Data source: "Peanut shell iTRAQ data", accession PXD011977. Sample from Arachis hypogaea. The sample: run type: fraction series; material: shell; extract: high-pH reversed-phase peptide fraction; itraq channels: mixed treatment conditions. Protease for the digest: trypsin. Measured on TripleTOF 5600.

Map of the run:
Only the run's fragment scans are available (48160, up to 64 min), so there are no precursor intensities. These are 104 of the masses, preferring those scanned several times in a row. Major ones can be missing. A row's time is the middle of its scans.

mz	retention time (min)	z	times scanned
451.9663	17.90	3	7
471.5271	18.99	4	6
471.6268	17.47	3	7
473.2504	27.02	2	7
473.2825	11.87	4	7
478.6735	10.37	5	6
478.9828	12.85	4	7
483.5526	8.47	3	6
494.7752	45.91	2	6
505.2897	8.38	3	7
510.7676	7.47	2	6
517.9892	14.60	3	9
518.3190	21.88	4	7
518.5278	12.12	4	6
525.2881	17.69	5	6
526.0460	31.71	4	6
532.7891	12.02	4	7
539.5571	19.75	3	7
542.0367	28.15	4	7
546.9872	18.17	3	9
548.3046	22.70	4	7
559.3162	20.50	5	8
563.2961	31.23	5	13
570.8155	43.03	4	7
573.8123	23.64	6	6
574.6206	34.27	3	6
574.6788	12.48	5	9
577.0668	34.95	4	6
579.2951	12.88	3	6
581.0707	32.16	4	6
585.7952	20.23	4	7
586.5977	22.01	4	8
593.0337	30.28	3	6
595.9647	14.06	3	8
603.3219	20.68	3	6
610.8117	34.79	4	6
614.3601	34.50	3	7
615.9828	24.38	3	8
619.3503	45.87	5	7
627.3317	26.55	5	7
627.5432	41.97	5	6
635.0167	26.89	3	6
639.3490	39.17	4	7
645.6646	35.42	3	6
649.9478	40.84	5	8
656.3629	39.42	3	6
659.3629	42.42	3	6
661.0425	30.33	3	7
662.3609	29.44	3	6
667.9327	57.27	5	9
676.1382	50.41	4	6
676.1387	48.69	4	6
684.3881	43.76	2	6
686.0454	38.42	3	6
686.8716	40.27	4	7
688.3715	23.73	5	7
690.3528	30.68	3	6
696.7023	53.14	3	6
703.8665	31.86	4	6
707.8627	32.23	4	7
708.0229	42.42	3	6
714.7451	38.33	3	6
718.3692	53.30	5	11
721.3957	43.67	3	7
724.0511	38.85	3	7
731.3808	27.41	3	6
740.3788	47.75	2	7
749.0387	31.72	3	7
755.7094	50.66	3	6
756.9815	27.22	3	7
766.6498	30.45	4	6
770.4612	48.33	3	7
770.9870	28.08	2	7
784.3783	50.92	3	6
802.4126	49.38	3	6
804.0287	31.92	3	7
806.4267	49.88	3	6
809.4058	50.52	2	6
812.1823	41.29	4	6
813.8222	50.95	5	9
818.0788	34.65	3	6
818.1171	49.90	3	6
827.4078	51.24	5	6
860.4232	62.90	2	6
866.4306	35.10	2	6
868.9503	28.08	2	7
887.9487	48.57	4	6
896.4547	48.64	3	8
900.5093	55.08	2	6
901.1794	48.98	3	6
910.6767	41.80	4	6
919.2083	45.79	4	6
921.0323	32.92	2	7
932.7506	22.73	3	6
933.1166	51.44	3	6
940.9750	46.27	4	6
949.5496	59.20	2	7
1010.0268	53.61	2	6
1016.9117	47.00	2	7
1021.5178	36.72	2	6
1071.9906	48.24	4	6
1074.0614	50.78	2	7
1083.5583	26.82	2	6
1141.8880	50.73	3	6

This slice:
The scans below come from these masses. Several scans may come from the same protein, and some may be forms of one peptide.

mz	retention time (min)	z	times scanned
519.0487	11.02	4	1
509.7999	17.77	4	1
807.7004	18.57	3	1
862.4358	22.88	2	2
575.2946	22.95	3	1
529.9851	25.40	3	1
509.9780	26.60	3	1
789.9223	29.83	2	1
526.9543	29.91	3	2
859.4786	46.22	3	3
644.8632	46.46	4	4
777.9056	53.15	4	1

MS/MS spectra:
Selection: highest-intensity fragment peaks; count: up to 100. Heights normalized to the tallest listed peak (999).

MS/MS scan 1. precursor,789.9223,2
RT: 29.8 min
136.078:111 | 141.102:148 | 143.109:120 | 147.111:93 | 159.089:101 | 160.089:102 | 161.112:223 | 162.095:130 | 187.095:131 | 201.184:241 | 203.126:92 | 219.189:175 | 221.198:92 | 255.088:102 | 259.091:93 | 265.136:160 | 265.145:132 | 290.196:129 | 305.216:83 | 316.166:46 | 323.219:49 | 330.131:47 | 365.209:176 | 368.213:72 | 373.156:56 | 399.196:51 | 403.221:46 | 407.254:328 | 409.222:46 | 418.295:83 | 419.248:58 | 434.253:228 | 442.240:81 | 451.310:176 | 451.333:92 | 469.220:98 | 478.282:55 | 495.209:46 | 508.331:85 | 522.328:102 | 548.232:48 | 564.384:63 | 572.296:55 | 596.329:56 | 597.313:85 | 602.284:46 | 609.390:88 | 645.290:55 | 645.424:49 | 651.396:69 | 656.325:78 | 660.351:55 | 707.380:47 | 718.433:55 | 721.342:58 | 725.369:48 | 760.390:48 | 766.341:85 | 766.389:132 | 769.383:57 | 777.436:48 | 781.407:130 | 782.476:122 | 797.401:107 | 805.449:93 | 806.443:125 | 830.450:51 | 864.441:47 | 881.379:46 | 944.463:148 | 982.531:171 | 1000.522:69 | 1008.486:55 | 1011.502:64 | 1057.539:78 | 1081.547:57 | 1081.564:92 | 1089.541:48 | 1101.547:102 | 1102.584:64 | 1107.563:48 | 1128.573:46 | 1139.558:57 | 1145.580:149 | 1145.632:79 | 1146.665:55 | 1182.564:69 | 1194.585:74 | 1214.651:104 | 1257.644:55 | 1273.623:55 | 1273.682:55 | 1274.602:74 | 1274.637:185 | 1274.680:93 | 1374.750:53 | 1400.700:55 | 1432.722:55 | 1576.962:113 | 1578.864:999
Ions assigned: y6 (782.476) | y8 (982.531) | y9 (1145.632) | b1 (434.253) | b2 (597.313) | b4 (797.401) | b5 (944.463) | b6 (1057.539) | y9-NH3 (1128.573) | parent-NH3 2+ (781.407) | imm. Y (136.078)
ID: (itraq8)-EYAEFLHLPR
How sure: strong
Source protein: Dynamin-type G domain-containing protein (Ahy_A03g012897, A0A445DUF4)

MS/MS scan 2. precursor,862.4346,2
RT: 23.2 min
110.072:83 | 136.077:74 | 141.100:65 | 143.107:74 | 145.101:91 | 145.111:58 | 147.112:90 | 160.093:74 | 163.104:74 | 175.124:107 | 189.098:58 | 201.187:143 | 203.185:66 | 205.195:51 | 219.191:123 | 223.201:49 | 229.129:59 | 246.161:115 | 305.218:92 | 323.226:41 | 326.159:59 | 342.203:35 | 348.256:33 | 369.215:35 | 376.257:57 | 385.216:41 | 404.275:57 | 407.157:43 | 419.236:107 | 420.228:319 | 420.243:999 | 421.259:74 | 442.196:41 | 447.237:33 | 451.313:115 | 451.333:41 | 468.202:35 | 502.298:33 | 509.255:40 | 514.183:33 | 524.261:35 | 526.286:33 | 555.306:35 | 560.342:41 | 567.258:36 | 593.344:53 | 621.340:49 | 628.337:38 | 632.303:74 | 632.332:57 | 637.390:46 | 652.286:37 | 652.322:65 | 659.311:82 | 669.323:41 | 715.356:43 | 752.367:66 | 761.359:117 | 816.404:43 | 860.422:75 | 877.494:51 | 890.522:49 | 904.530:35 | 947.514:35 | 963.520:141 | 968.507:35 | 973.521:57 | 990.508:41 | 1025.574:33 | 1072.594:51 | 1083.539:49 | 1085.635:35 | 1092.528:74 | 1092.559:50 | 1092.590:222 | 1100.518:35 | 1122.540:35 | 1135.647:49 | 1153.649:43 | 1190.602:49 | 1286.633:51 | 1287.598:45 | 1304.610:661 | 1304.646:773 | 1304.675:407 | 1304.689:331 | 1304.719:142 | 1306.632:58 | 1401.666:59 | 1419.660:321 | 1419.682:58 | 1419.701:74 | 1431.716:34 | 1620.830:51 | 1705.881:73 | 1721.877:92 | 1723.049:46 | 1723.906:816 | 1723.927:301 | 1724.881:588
Ions assigned: y8 (963.520) | y9 (1092.559) | y11 (1304.646) | b1 (420.243) | b3 (632.332) | b4 (761.359) | b5 (860.422) | b6 (973.521) | b7 (1072.594) | y2-NH3 (229.129) | y11-H2O (1286.633) | y11-NH3 (1287.598) | internal EVL (342.203) | internal NYE (407.157) | imm. Y (136.077)
ID: (itraq8)-DPDEVLVNYEAR
How sure: very strong
Source protein: peptidylprolyl isomerase (Ahy_A09g045817, A0A445BN90)

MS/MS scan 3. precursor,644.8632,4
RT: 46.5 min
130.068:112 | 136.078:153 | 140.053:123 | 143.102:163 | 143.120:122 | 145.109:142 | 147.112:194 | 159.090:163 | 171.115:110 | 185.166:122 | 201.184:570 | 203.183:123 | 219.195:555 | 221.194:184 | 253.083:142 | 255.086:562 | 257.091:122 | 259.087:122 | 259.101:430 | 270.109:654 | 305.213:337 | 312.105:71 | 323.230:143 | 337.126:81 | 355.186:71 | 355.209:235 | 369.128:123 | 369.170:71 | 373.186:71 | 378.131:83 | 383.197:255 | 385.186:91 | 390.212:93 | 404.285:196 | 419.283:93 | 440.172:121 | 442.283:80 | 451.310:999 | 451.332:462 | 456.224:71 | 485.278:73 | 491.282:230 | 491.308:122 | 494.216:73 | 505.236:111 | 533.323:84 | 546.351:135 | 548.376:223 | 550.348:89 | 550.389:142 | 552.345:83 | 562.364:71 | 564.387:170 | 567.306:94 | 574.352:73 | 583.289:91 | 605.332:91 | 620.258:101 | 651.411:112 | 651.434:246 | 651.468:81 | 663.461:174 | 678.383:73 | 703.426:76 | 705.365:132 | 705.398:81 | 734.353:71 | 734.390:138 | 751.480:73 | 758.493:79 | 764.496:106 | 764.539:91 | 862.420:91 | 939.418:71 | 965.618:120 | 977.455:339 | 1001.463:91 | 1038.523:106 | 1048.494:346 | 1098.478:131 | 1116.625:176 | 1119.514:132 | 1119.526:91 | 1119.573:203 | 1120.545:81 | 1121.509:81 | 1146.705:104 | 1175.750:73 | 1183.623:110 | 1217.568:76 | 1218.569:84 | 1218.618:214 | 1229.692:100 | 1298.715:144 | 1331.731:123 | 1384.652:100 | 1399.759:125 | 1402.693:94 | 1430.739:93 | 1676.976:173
Ions assigned: y1 (451.310) | y3 (651.434) | y8 (1146.705) | b1 (491.282) | b2 (605.332) | b3 (734.390) | b4 (862.420) | b5 (977.455) | b6 (1048.494) | b7 (1119.526) | b8 (1218.618) | b10 (1430.739) | imm. W (159.090) | tag ion (305.213)
ID: (itraq8)-WNEQDAAVLVPGDIISIK(itraq8)
How sure: very strong
Source protein: Plasma membrane ATPase (Ahy_B01g057026, A0A445B027)

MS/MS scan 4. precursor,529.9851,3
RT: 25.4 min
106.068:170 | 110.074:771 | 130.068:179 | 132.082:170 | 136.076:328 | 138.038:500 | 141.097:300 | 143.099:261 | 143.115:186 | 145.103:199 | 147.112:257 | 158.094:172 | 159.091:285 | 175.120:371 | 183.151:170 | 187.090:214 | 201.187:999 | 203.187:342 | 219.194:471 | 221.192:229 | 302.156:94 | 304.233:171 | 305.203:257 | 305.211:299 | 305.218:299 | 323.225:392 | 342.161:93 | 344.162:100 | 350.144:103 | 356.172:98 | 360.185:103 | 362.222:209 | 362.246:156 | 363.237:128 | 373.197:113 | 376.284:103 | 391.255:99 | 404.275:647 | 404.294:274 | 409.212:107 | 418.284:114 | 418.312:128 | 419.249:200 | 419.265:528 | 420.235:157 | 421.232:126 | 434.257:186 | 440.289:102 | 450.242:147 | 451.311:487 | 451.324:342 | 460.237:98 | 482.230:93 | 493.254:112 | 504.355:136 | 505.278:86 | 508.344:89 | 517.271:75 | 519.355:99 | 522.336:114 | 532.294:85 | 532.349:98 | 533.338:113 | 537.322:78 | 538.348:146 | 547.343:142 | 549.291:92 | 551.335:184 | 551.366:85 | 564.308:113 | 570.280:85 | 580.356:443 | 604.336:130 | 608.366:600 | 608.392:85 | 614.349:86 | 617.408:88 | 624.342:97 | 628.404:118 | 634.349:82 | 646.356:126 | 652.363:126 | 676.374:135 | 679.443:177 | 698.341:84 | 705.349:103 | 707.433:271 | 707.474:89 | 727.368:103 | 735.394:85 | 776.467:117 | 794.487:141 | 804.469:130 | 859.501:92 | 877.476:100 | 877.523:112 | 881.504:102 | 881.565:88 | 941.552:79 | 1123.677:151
Ions assigned: y1 (451.324) | y2 (580.356) | y5 (881.504) | b1 (404.275) | b2 (551.335) | b3 (608.366) | b4 (707.433) | b5 (794.487) | b2-H2O (533.338) | b5-H2O (776.467) | b6-H2O (877.523) | a1 (376.284) | a4 (679.443) | tag ion (305.211)
ID: (itraq8)-VFGVSTLEK(itraq8)
How sure: very strong
Source protein: Plasma membrane ATPase (Ahy_B01g057026, A0A445B027)

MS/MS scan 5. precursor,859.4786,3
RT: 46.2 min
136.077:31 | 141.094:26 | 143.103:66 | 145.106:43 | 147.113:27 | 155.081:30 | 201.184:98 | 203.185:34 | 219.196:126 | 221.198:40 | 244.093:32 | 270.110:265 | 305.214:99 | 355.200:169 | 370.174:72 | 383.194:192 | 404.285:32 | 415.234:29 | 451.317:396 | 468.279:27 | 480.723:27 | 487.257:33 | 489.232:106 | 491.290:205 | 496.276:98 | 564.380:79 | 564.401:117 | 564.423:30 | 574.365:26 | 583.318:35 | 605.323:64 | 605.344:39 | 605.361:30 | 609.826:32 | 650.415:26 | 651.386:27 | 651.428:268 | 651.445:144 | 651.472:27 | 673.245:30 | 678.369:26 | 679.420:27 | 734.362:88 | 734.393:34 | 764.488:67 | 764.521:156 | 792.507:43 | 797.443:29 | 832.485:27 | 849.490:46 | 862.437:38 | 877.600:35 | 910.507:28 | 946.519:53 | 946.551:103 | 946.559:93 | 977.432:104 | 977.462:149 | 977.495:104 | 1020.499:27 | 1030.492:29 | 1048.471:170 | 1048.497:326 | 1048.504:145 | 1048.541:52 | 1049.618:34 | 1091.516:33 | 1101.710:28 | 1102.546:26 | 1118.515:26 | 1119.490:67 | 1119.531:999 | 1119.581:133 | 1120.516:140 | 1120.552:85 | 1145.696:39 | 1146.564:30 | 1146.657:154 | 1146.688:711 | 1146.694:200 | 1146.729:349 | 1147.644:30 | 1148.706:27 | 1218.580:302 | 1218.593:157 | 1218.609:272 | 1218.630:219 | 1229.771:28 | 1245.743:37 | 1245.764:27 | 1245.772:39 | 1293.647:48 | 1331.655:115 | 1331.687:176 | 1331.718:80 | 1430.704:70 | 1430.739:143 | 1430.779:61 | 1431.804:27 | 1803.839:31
The same neutral mass as scan 3, at another charge and at about the same time. Shared peaks include scan 3's b5, b6, b7, b8, b10, y1, y3 and y8.
Ions assigned: y1 (451.317) | y2 (564.401) | y3 (651.428) | y4 (764.521) | y5 (877.600) | y8 (1146.694) | y9 (1245.772) | b1 (491.290) | b2 (605.344) | b4 (862.437) | b5 (977.462) | b6 (1048.497) | b7 (1119.531) | b8 (1218.609) | b9 (1331.687) | b10 (1430.739) | y14-NH3 2+ (849.490) | b6-H2O (1030.492) | a6 (1020.499) | internal PGD (270.110) | internal PGDI (383.194) | internal PGDII (496.276) | tag ion (305.214)
ID: (itraq8)-WNEQDAAVLVPGDIISIK(itraq8)
How sure: very strong
Source protein: Plasma membrane ATPase (Ahy_B01g057026, A0A445B027)

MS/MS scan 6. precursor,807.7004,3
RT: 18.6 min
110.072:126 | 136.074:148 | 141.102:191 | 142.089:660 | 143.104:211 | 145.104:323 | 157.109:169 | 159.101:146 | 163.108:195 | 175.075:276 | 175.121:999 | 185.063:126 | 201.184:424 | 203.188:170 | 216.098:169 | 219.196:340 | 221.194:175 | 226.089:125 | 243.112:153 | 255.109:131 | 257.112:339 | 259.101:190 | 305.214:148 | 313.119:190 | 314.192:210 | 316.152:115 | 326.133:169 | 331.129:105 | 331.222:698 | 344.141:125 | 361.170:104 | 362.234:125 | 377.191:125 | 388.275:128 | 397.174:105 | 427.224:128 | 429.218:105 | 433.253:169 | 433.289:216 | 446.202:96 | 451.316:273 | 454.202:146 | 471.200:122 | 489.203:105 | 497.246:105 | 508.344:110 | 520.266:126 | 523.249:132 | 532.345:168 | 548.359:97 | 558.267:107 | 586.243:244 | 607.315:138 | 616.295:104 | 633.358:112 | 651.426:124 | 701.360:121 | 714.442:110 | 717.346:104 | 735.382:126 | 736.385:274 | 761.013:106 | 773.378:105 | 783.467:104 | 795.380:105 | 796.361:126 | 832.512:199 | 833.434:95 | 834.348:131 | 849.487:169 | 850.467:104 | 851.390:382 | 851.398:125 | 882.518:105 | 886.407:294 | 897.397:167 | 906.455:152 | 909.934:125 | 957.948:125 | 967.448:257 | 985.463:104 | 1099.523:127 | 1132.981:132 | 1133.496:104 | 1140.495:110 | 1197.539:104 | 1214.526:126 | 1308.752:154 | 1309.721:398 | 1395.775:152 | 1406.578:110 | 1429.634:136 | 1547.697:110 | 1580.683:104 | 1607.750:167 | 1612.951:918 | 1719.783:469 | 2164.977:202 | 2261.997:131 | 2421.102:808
Ions assigned: y1 (175.121) | y2 (331.222) | y6 (851.398) | y10 2+ (616.295) | y13 (1607.750) | y18 (2164.977) | y19 2+ (1140.495) | b1 (142.089) | b2 (257.112) | b3 (344.141) | b5 (586.243) | y1-H2O (157.109) | y2-NH3 (314.192) | y3-NH3 (429.218) | y4-NH3 (558.267) | y8-H2O 2+ (523.249) | y10-NH3 (1214.526) | y13-H2O 2+ (795.380) | y14-NH3 (1719.783) | y15-NH3 2+ (909.934) | y19-H2O (2261.997) | b3-H2O (326.133) | b4-H2O (454.202) | b7-H2O (796.361) | a3 (316.152) | parent (2421.102) | internal GYR (377.191) | imm. Y (136.074)
ID: (ac)-VDSQNVEGYRPAPDFEEDRR
How sure: strong
Source protein: Mediator-associated protein (Ahy_A02g009993, A0A445EIP6)

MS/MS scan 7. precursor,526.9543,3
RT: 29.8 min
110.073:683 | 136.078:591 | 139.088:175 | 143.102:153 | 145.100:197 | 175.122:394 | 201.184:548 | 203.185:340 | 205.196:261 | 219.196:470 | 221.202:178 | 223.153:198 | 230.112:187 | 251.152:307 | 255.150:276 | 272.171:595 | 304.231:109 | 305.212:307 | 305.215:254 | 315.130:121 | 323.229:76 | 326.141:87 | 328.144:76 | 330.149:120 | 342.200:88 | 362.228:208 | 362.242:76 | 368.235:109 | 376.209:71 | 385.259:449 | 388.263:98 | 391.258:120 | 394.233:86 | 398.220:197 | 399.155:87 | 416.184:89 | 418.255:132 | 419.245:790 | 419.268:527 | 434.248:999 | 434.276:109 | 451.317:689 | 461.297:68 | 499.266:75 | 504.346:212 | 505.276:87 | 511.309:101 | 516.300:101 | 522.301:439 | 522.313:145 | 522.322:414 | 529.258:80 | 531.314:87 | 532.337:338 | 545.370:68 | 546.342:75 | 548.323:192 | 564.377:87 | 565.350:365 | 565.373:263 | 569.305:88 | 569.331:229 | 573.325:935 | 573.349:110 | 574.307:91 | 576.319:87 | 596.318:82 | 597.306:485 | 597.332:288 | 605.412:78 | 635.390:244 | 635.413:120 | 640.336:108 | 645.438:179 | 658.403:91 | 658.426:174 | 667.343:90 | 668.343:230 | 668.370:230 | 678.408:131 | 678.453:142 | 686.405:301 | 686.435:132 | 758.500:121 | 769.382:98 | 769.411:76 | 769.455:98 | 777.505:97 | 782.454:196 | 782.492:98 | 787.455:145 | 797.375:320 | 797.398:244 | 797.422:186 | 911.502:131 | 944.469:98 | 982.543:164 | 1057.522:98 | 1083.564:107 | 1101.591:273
Same neutral mass as scan 1, at another charge and at about the same time. Shared peaks include that scan's b1, b4, b5 and y8.
Ions assigned: y1 (175.122) | y2 (272.171) | y3 (385.259) | y4 (522.313) | y5 (635.390) | y6 (782.454) | y7 (911.502) | y8 (982.543) | b1 (434.248) | b3 (668.343) | b4 (797.398) | b5 (944.469) | y2-NH3 (255.150) | y3-NH3 (368.235) | a2 (569.331) | internal FLH (398.220) | imm. H (110.073) | imm. Y (136.078) | tag ion (305.212)
ID: (itraq8)-EYAEFLHLPR
How sure: very strong
Source protein: Dynamin-type G domain-containing protein (Ahy_A03g012897, A0A445DUF4)

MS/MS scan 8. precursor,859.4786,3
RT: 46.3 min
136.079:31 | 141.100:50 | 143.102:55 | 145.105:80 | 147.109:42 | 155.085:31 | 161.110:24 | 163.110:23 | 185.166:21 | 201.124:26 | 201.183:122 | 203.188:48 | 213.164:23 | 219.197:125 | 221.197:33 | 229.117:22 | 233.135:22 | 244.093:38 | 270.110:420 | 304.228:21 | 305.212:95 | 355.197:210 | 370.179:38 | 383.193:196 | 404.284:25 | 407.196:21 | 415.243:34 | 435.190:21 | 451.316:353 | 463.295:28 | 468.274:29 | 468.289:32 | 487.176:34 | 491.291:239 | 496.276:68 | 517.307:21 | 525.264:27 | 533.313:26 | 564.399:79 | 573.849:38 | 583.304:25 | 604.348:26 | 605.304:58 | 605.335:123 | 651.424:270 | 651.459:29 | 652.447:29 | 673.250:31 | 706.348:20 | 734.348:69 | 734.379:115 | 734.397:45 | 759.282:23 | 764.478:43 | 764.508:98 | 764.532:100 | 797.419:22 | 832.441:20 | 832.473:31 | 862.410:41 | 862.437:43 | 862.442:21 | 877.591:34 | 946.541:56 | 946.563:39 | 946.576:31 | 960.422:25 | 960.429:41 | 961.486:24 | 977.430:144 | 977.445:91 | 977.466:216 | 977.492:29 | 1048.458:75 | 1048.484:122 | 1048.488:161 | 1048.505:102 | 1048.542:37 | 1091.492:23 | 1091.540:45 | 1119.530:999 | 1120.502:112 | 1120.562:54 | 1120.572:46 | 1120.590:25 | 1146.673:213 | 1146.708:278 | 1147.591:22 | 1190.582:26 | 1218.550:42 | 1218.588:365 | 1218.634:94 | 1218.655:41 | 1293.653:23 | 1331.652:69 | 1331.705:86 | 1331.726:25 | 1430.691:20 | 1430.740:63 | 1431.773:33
The same precursor as scan 5 and at about the same time. Recurring here: that scan's b9, b10, y1, y2, y3, y4, y5 and y8.
Ions assigned: y1 (451.316) | y2 (564.399) | y3 (651.424) | y4 (764.508) | y5 (877.591) | y8 (1146.708) | y8 2+ (573.849) | b1 (491.291) | b2 (605.335) | b3 (734.379) | b4 (862.437) | b5 (977.466) | b6 (1048.505) | b7 (1119.530) | b8 (1218.588) | b9 (1331.705) | b10 (1430.740) | b5-NH3 (960.429) | a1 (463.295) | a7 (1091.540) | internal IS (201.124) | internal DI (229.117) | internal NE (244.093) | internal PGD (270.110) | internal PGDI (383.193) | internal NEQD (487.176) | internal PGDII (496.276) | internal PGDIIS (583.304) | tag ion (305.212)
ID: (itraq8)-WNEQDAAVLVPGDIISIK(itraq8)
How sure: very strong
Source protein: Plasma membrane ATPase (Ahy_B01g057026, A0A445B027)

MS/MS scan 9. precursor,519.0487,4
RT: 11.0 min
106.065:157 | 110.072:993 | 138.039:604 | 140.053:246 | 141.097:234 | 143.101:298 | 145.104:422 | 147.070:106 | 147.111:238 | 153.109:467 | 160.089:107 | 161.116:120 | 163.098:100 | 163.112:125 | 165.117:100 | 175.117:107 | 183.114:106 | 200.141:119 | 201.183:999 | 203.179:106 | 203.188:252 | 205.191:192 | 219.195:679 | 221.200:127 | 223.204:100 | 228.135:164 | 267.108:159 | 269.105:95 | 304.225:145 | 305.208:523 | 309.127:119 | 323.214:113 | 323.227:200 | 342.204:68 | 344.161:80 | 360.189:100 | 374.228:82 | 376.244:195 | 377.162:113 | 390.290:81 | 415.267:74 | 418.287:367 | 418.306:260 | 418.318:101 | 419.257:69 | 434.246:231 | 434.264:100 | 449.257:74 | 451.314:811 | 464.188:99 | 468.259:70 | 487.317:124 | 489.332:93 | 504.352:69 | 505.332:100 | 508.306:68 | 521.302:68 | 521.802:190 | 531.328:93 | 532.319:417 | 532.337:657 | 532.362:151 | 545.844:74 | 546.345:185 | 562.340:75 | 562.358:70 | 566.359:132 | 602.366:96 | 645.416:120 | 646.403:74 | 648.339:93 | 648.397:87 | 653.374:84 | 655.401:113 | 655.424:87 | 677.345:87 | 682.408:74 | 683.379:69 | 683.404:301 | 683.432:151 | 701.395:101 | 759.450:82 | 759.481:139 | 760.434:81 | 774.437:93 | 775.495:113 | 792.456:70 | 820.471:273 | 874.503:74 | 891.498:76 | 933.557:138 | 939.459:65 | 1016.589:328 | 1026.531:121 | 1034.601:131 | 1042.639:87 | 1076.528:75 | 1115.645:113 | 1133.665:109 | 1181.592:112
Ions assigned: y1 (451.314) | y3 (653.374) | b1 (376.244) | b2 (489.332) | b3 (546.345) | b4 (683.404) | b4 2+ (342.204) | b5 (820.471) | b6 (933.557) | b7 (1034.601) | b8 (1133.665) | b7-H2O (1016.589) | b8-H2O (1115.645) | imm. H (110.072) | tag ion (305.208)
ID: (itraq8)-ALGHHITVISSSDK(itraq8)
How sure: very strong
Source protein: Putative cinnamyl alcohol dehydrogenase (Ahy_B09g099967, A0A444XVB0)

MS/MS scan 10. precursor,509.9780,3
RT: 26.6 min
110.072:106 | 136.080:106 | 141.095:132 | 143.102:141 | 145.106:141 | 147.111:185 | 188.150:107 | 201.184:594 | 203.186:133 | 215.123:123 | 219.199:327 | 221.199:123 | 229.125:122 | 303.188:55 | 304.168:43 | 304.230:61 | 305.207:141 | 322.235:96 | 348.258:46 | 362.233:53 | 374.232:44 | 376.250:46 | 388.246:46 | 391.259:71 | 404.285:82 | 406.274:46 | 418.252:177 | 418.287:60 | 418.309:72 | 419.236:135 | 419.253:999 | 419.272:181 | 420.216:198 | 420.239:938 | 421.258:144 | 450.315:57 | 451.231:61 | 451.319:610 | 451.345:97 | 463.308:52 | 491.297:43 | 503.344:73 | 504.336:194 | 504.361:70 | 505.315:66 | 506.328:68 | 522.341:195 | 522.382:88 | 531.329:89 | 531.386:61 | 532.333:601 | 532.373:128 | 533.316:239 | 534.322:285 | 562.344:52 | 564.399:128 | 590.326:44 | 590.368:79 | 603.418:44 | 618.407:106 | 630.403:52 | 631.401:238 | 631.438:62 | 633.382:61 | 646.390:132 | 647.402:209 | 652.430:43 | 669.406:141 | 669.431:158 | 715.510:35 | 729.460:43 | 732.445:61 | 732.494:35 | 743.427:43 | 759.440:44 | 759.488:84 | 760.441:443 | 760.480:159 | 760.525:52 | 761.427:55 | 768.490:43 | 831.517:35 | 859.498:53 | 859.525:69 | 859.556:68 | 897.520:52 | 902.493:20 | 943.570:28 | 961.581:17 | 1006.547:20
Ions assigned: y1 (451.319) | y3 (669.431) | y4 (768.490) | y5 (897.520) | b1 (419.253) | b2 (532.333) | b3 (631.401) | b4 (760.441) | b5 (859.525) | b4-NH3 (743.427) | a1 (391.259) | a2 (504.336) | a3 (603.418) | a5 (831.517)
ID: (itraq8)-NLVEVFAK(itraq8)
How sure: very strong
Source protein: Plasma membrane ATPase (Ahy_B01g057026, A0A445B027)

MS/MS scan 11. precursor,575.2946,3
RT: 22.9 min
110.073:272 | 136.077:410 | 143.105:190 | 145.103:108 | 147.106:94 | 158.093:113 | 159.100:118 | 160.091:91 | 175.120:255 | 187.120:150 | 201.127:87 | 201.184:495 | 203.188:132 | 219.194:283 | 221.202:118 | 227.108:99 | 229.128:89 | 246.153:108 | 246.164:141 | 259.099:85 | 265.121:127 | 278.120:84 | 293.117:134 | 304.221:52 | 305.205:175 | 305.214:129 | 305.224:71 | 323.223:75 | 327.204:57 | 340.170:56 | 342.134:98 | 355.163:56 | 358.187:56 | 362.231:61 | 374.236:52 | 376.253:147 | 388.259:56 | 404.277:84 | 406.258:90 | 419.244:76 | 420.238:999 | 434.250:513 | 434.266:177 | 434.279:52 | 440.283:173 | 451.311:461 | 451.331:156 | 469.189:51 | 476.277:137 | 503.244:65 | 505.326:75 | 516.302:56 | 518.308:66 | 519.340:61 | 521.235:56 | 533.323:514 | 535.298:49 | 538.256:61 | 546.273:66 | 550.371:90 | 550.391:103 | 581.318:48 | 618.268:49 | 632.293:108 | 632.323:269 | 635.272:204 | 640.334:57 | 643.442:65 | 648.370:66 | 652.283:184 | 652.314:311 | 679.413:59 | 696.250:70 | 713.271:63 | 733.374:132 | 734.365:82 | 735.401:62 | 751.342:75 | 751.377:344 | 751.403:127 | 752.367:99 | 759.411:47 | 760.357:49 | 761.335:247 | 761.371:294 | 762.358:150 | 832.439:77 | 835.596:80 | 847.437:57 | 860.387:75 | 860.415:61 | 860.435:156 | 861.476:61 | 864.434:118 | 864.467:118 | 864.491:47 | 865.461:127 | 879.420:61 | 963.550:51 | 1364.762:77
The same neutral mass as scan 2, at another charge and at about the same time. Recurring here: scan 2's b1, b3, b4 and b5.
Ions assigned: y1 (175.120) | y2 (246.153) | y4 (538.256) | y5 (652.314) | y6 (751.377) | y7 (864.467) | y8 (963.550) | b1 (420.238) | b3 (632.323) | b4 (761.371) | b5 (860.435) | y1-NH3 (158.093) | y2-NH3 (229.128) | y4-NH3 (521.235) | y5-NH3 (635.272) | y6-H2O (733.374) | y6-NH3 (734.365) | y7-NH3 (847.437) | a5 (832.439) | internal LVN (327.204) | internal PDE (342.134) | imm. Y (136.077) | tag ion (305.214)
ID: (itraq8)-DPDEVLVNYEAR
How sure: very strong
Source protein: peptidylprolyl isomerase (Ahy_A09g045817, A0A445BN90)

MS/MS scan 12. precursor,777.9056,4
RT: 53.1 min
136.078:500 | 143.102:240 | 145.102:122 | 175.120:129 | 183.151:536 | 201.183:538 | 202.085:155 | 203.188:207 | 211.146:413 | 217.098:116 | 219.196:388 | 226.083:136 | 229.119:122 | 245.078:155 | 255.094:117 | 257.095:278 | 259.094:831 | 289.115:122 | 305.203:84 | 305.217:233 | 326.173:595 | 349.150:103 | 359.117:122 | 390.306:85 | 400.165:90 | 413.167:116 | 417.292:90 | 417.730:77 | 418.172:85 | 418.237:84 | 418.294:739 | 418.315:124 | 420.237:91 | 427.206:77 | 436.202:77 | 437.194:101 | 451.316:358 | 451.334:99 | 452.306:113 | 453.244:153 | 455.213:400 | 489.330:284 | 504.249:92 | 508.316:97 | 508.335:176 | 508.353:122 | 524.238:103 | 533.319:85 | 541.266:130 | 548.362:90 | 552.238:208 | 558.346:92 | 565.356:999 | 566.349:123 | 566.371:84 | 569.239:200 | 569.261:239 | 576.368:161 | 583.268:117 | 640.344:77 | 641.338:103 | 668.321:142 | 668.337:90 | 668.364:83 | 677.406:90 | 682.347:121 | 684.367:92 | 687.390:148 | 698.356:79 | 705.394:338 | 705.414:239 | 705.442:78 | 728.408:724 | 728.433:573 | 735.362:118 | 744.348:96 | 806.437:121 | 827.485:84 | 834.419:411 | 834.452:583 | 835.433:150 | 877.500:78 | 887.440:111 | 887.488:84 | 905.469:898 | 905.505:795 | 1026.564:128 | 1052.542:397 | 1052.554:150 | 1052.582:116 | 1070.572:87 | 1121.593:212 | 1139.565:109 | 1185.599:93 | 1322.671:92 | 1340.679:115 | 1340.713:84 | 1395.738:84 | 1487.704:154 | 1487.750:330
Ions assigned: y1 (451.316) | y2 (508.335) | y3 (565.356) | y4 (728.433) | y5 (827.485) | y7 (1070.572) | y8 (1185.599) | y10 (1395.738) | b1 (418.294) | b2 (489.330) | b3 (576.368) | b4 (705.414) | b5 (834.452) | b6 (905.505) | b7 (1052.554) | b10 (1340.679) | b11 (1487.750) | y9-NH3 2+ (641.338) | b3-H2O (558.346) | b4-H2O (687.390) | b6-H2O (887.488) | b8-H2O (1121.593) | b10-H2O (1322.671) | a1 (390.306) | a3 (548.362) | internal SSN (289.115) | internal SNF (349.150) | internal DEN (359.117) | internal PLDE (455.213) | internal PLDENV (668.321) | imm. Y (136.078)
ID: (itraq8)-IASEEAFSSNFLIPLDENVYGGK(itraq8)
How sure: very strong
Source protein: Ubiquitin-like 1-activating enzyme E1A (Ahy_B06g081048, A0A444YJV0)

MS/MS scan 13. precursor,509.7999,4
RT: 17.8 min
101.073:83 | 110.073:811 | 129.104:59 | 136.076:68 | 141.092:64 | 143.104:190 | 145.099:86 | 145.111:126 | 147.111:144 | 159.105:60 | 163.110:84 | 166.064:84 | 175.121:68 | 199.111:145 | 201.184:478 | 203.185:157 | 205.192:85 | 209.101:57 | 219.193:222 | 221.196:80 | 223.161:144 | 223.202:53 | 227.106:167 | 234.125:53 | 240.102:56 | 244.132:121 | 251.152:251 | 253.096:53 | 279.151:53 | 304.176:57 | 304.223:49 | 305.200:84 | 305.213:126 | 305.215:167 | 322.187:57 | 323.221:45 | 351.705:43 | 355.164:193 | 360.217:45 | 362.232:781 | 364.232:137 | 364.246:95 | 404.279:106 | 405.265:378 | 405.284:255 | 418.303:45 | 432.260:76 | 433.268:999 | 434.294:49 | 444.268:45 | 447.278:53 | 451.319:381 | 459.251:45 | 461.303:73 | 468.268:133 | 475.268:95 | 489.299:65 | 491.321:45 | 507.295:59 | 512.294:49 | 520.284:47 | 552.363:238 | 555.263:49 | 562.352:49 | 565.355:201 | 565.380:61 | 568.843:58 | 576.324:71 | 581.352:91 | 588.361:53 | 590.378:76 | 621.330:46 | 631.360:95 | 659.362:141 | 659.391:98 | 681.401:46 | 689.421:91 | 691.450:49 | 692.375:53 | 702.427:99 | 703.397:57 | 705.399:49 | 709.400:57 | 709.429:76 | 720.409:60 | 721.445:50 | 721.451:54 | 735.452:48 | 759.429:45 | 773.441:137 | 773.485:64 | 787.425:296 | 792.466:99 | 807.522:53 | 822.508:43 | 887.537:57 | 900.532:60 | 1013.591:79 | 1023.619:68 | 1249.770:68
Ions assigned: y1 (451.319) | y2 (565.355) | y3 (702.427) | y6 (1023.619) | y6 2+ (512.294) | y7 2+ (568.843) | y8 (1249.770) | y9 2+ (689.421) | b1 (362.232) | b2 (433.268) | b4 (659.362) | b5 (787.425) | b7 (1013.591) | y1-NH3 (434.294) | a2 (405.284) | a5 (759.429) | internal HLA (322.187) | internal ILH (364.232) | imm. H (110.073) | tag ion (305.213)
ID: (itraq8)-GAPEQILHLAHNK(itraq8)
How sure: very strong
Source protein: Plasma membrane ATPase (Ahy_B01g057026, A0A445B027)

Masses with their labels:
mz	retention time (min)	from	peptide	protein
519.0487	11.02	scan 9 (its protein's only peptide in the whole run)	(itraq8)-ALGHHITVISSSDK(itraq8)	Putative cinnamyl alcohol dehydrogenase (A0A444XVB0) (rests on one peptide)
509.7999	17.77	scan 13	(itraq8)-GAPEQILHLAHNK(itraq8)	Plasma membrane ATPase (A0A445B027)
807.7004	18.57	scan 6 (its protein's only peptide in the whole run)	(ac)-VDSQNVEGYRPAPDFEEDRR	Mediator-associated protein (A0A445EIP6) (rests on one peptide)
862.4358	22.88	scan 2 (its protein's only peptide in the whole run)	(itraq8)-DPDEVLVNYEAR	peptidylprolyl isomerase (A0A445BN90) (rests on one peptide)
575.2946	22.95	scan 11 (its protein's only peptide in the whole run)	(itraq8)-DPDEVLVNYEAR	peptidylprolyl isomerase (A0A445BN90) (rests on one peptide)
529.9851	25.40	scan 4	(itraq8)-VFGVSTLEK(itraq8)	Plasma membrane ATPase (A0A445B027)
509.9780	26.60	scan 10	(itraq8)-NLVEVFAK(itraq8)	Plasma membrane ATPase (A0A445B027)
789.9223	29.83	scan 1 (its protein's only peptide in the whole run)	(itraq8)-EYAEFLHLPR	Dynamin-type G domain-containing protein (A0A445DUF4) (rests on one peptide)
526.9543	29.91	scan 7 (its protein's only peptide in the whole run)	(itraq8)-EYAEFLHLPR	Dynamin-type G domain-containing protein (A0A445DUF4) (rests on one peptide)
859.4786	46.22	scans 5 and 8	(itraq8)-WNEQDAAVLVPGDIISIK(itraq8)	Plasma membrane ATPase (A0A445B027)
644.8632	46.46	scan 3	(itraq8)-WNEQDAAVLVPGDIISIK(itraq8)	Plasma membrane ATPase (A0A445B027)
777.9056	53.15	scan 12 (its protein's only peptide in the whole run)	(itraq8)-IASEEAFSSNFLIPLDENVYGGK(itraq8)	Ubiquitin-like 1-activating enzyme E1A (A0A444YJV0) (rests on one peptide)

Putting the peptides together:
- Scans 3, 4, 5, 8, 10 and 13: 4 peptides of Plasma membrane ATPase (Ahy_B01g057026, A0A445B027). These scans cover residues 144-161, 348-355, 428-440 and 744-752 of its 956 residues.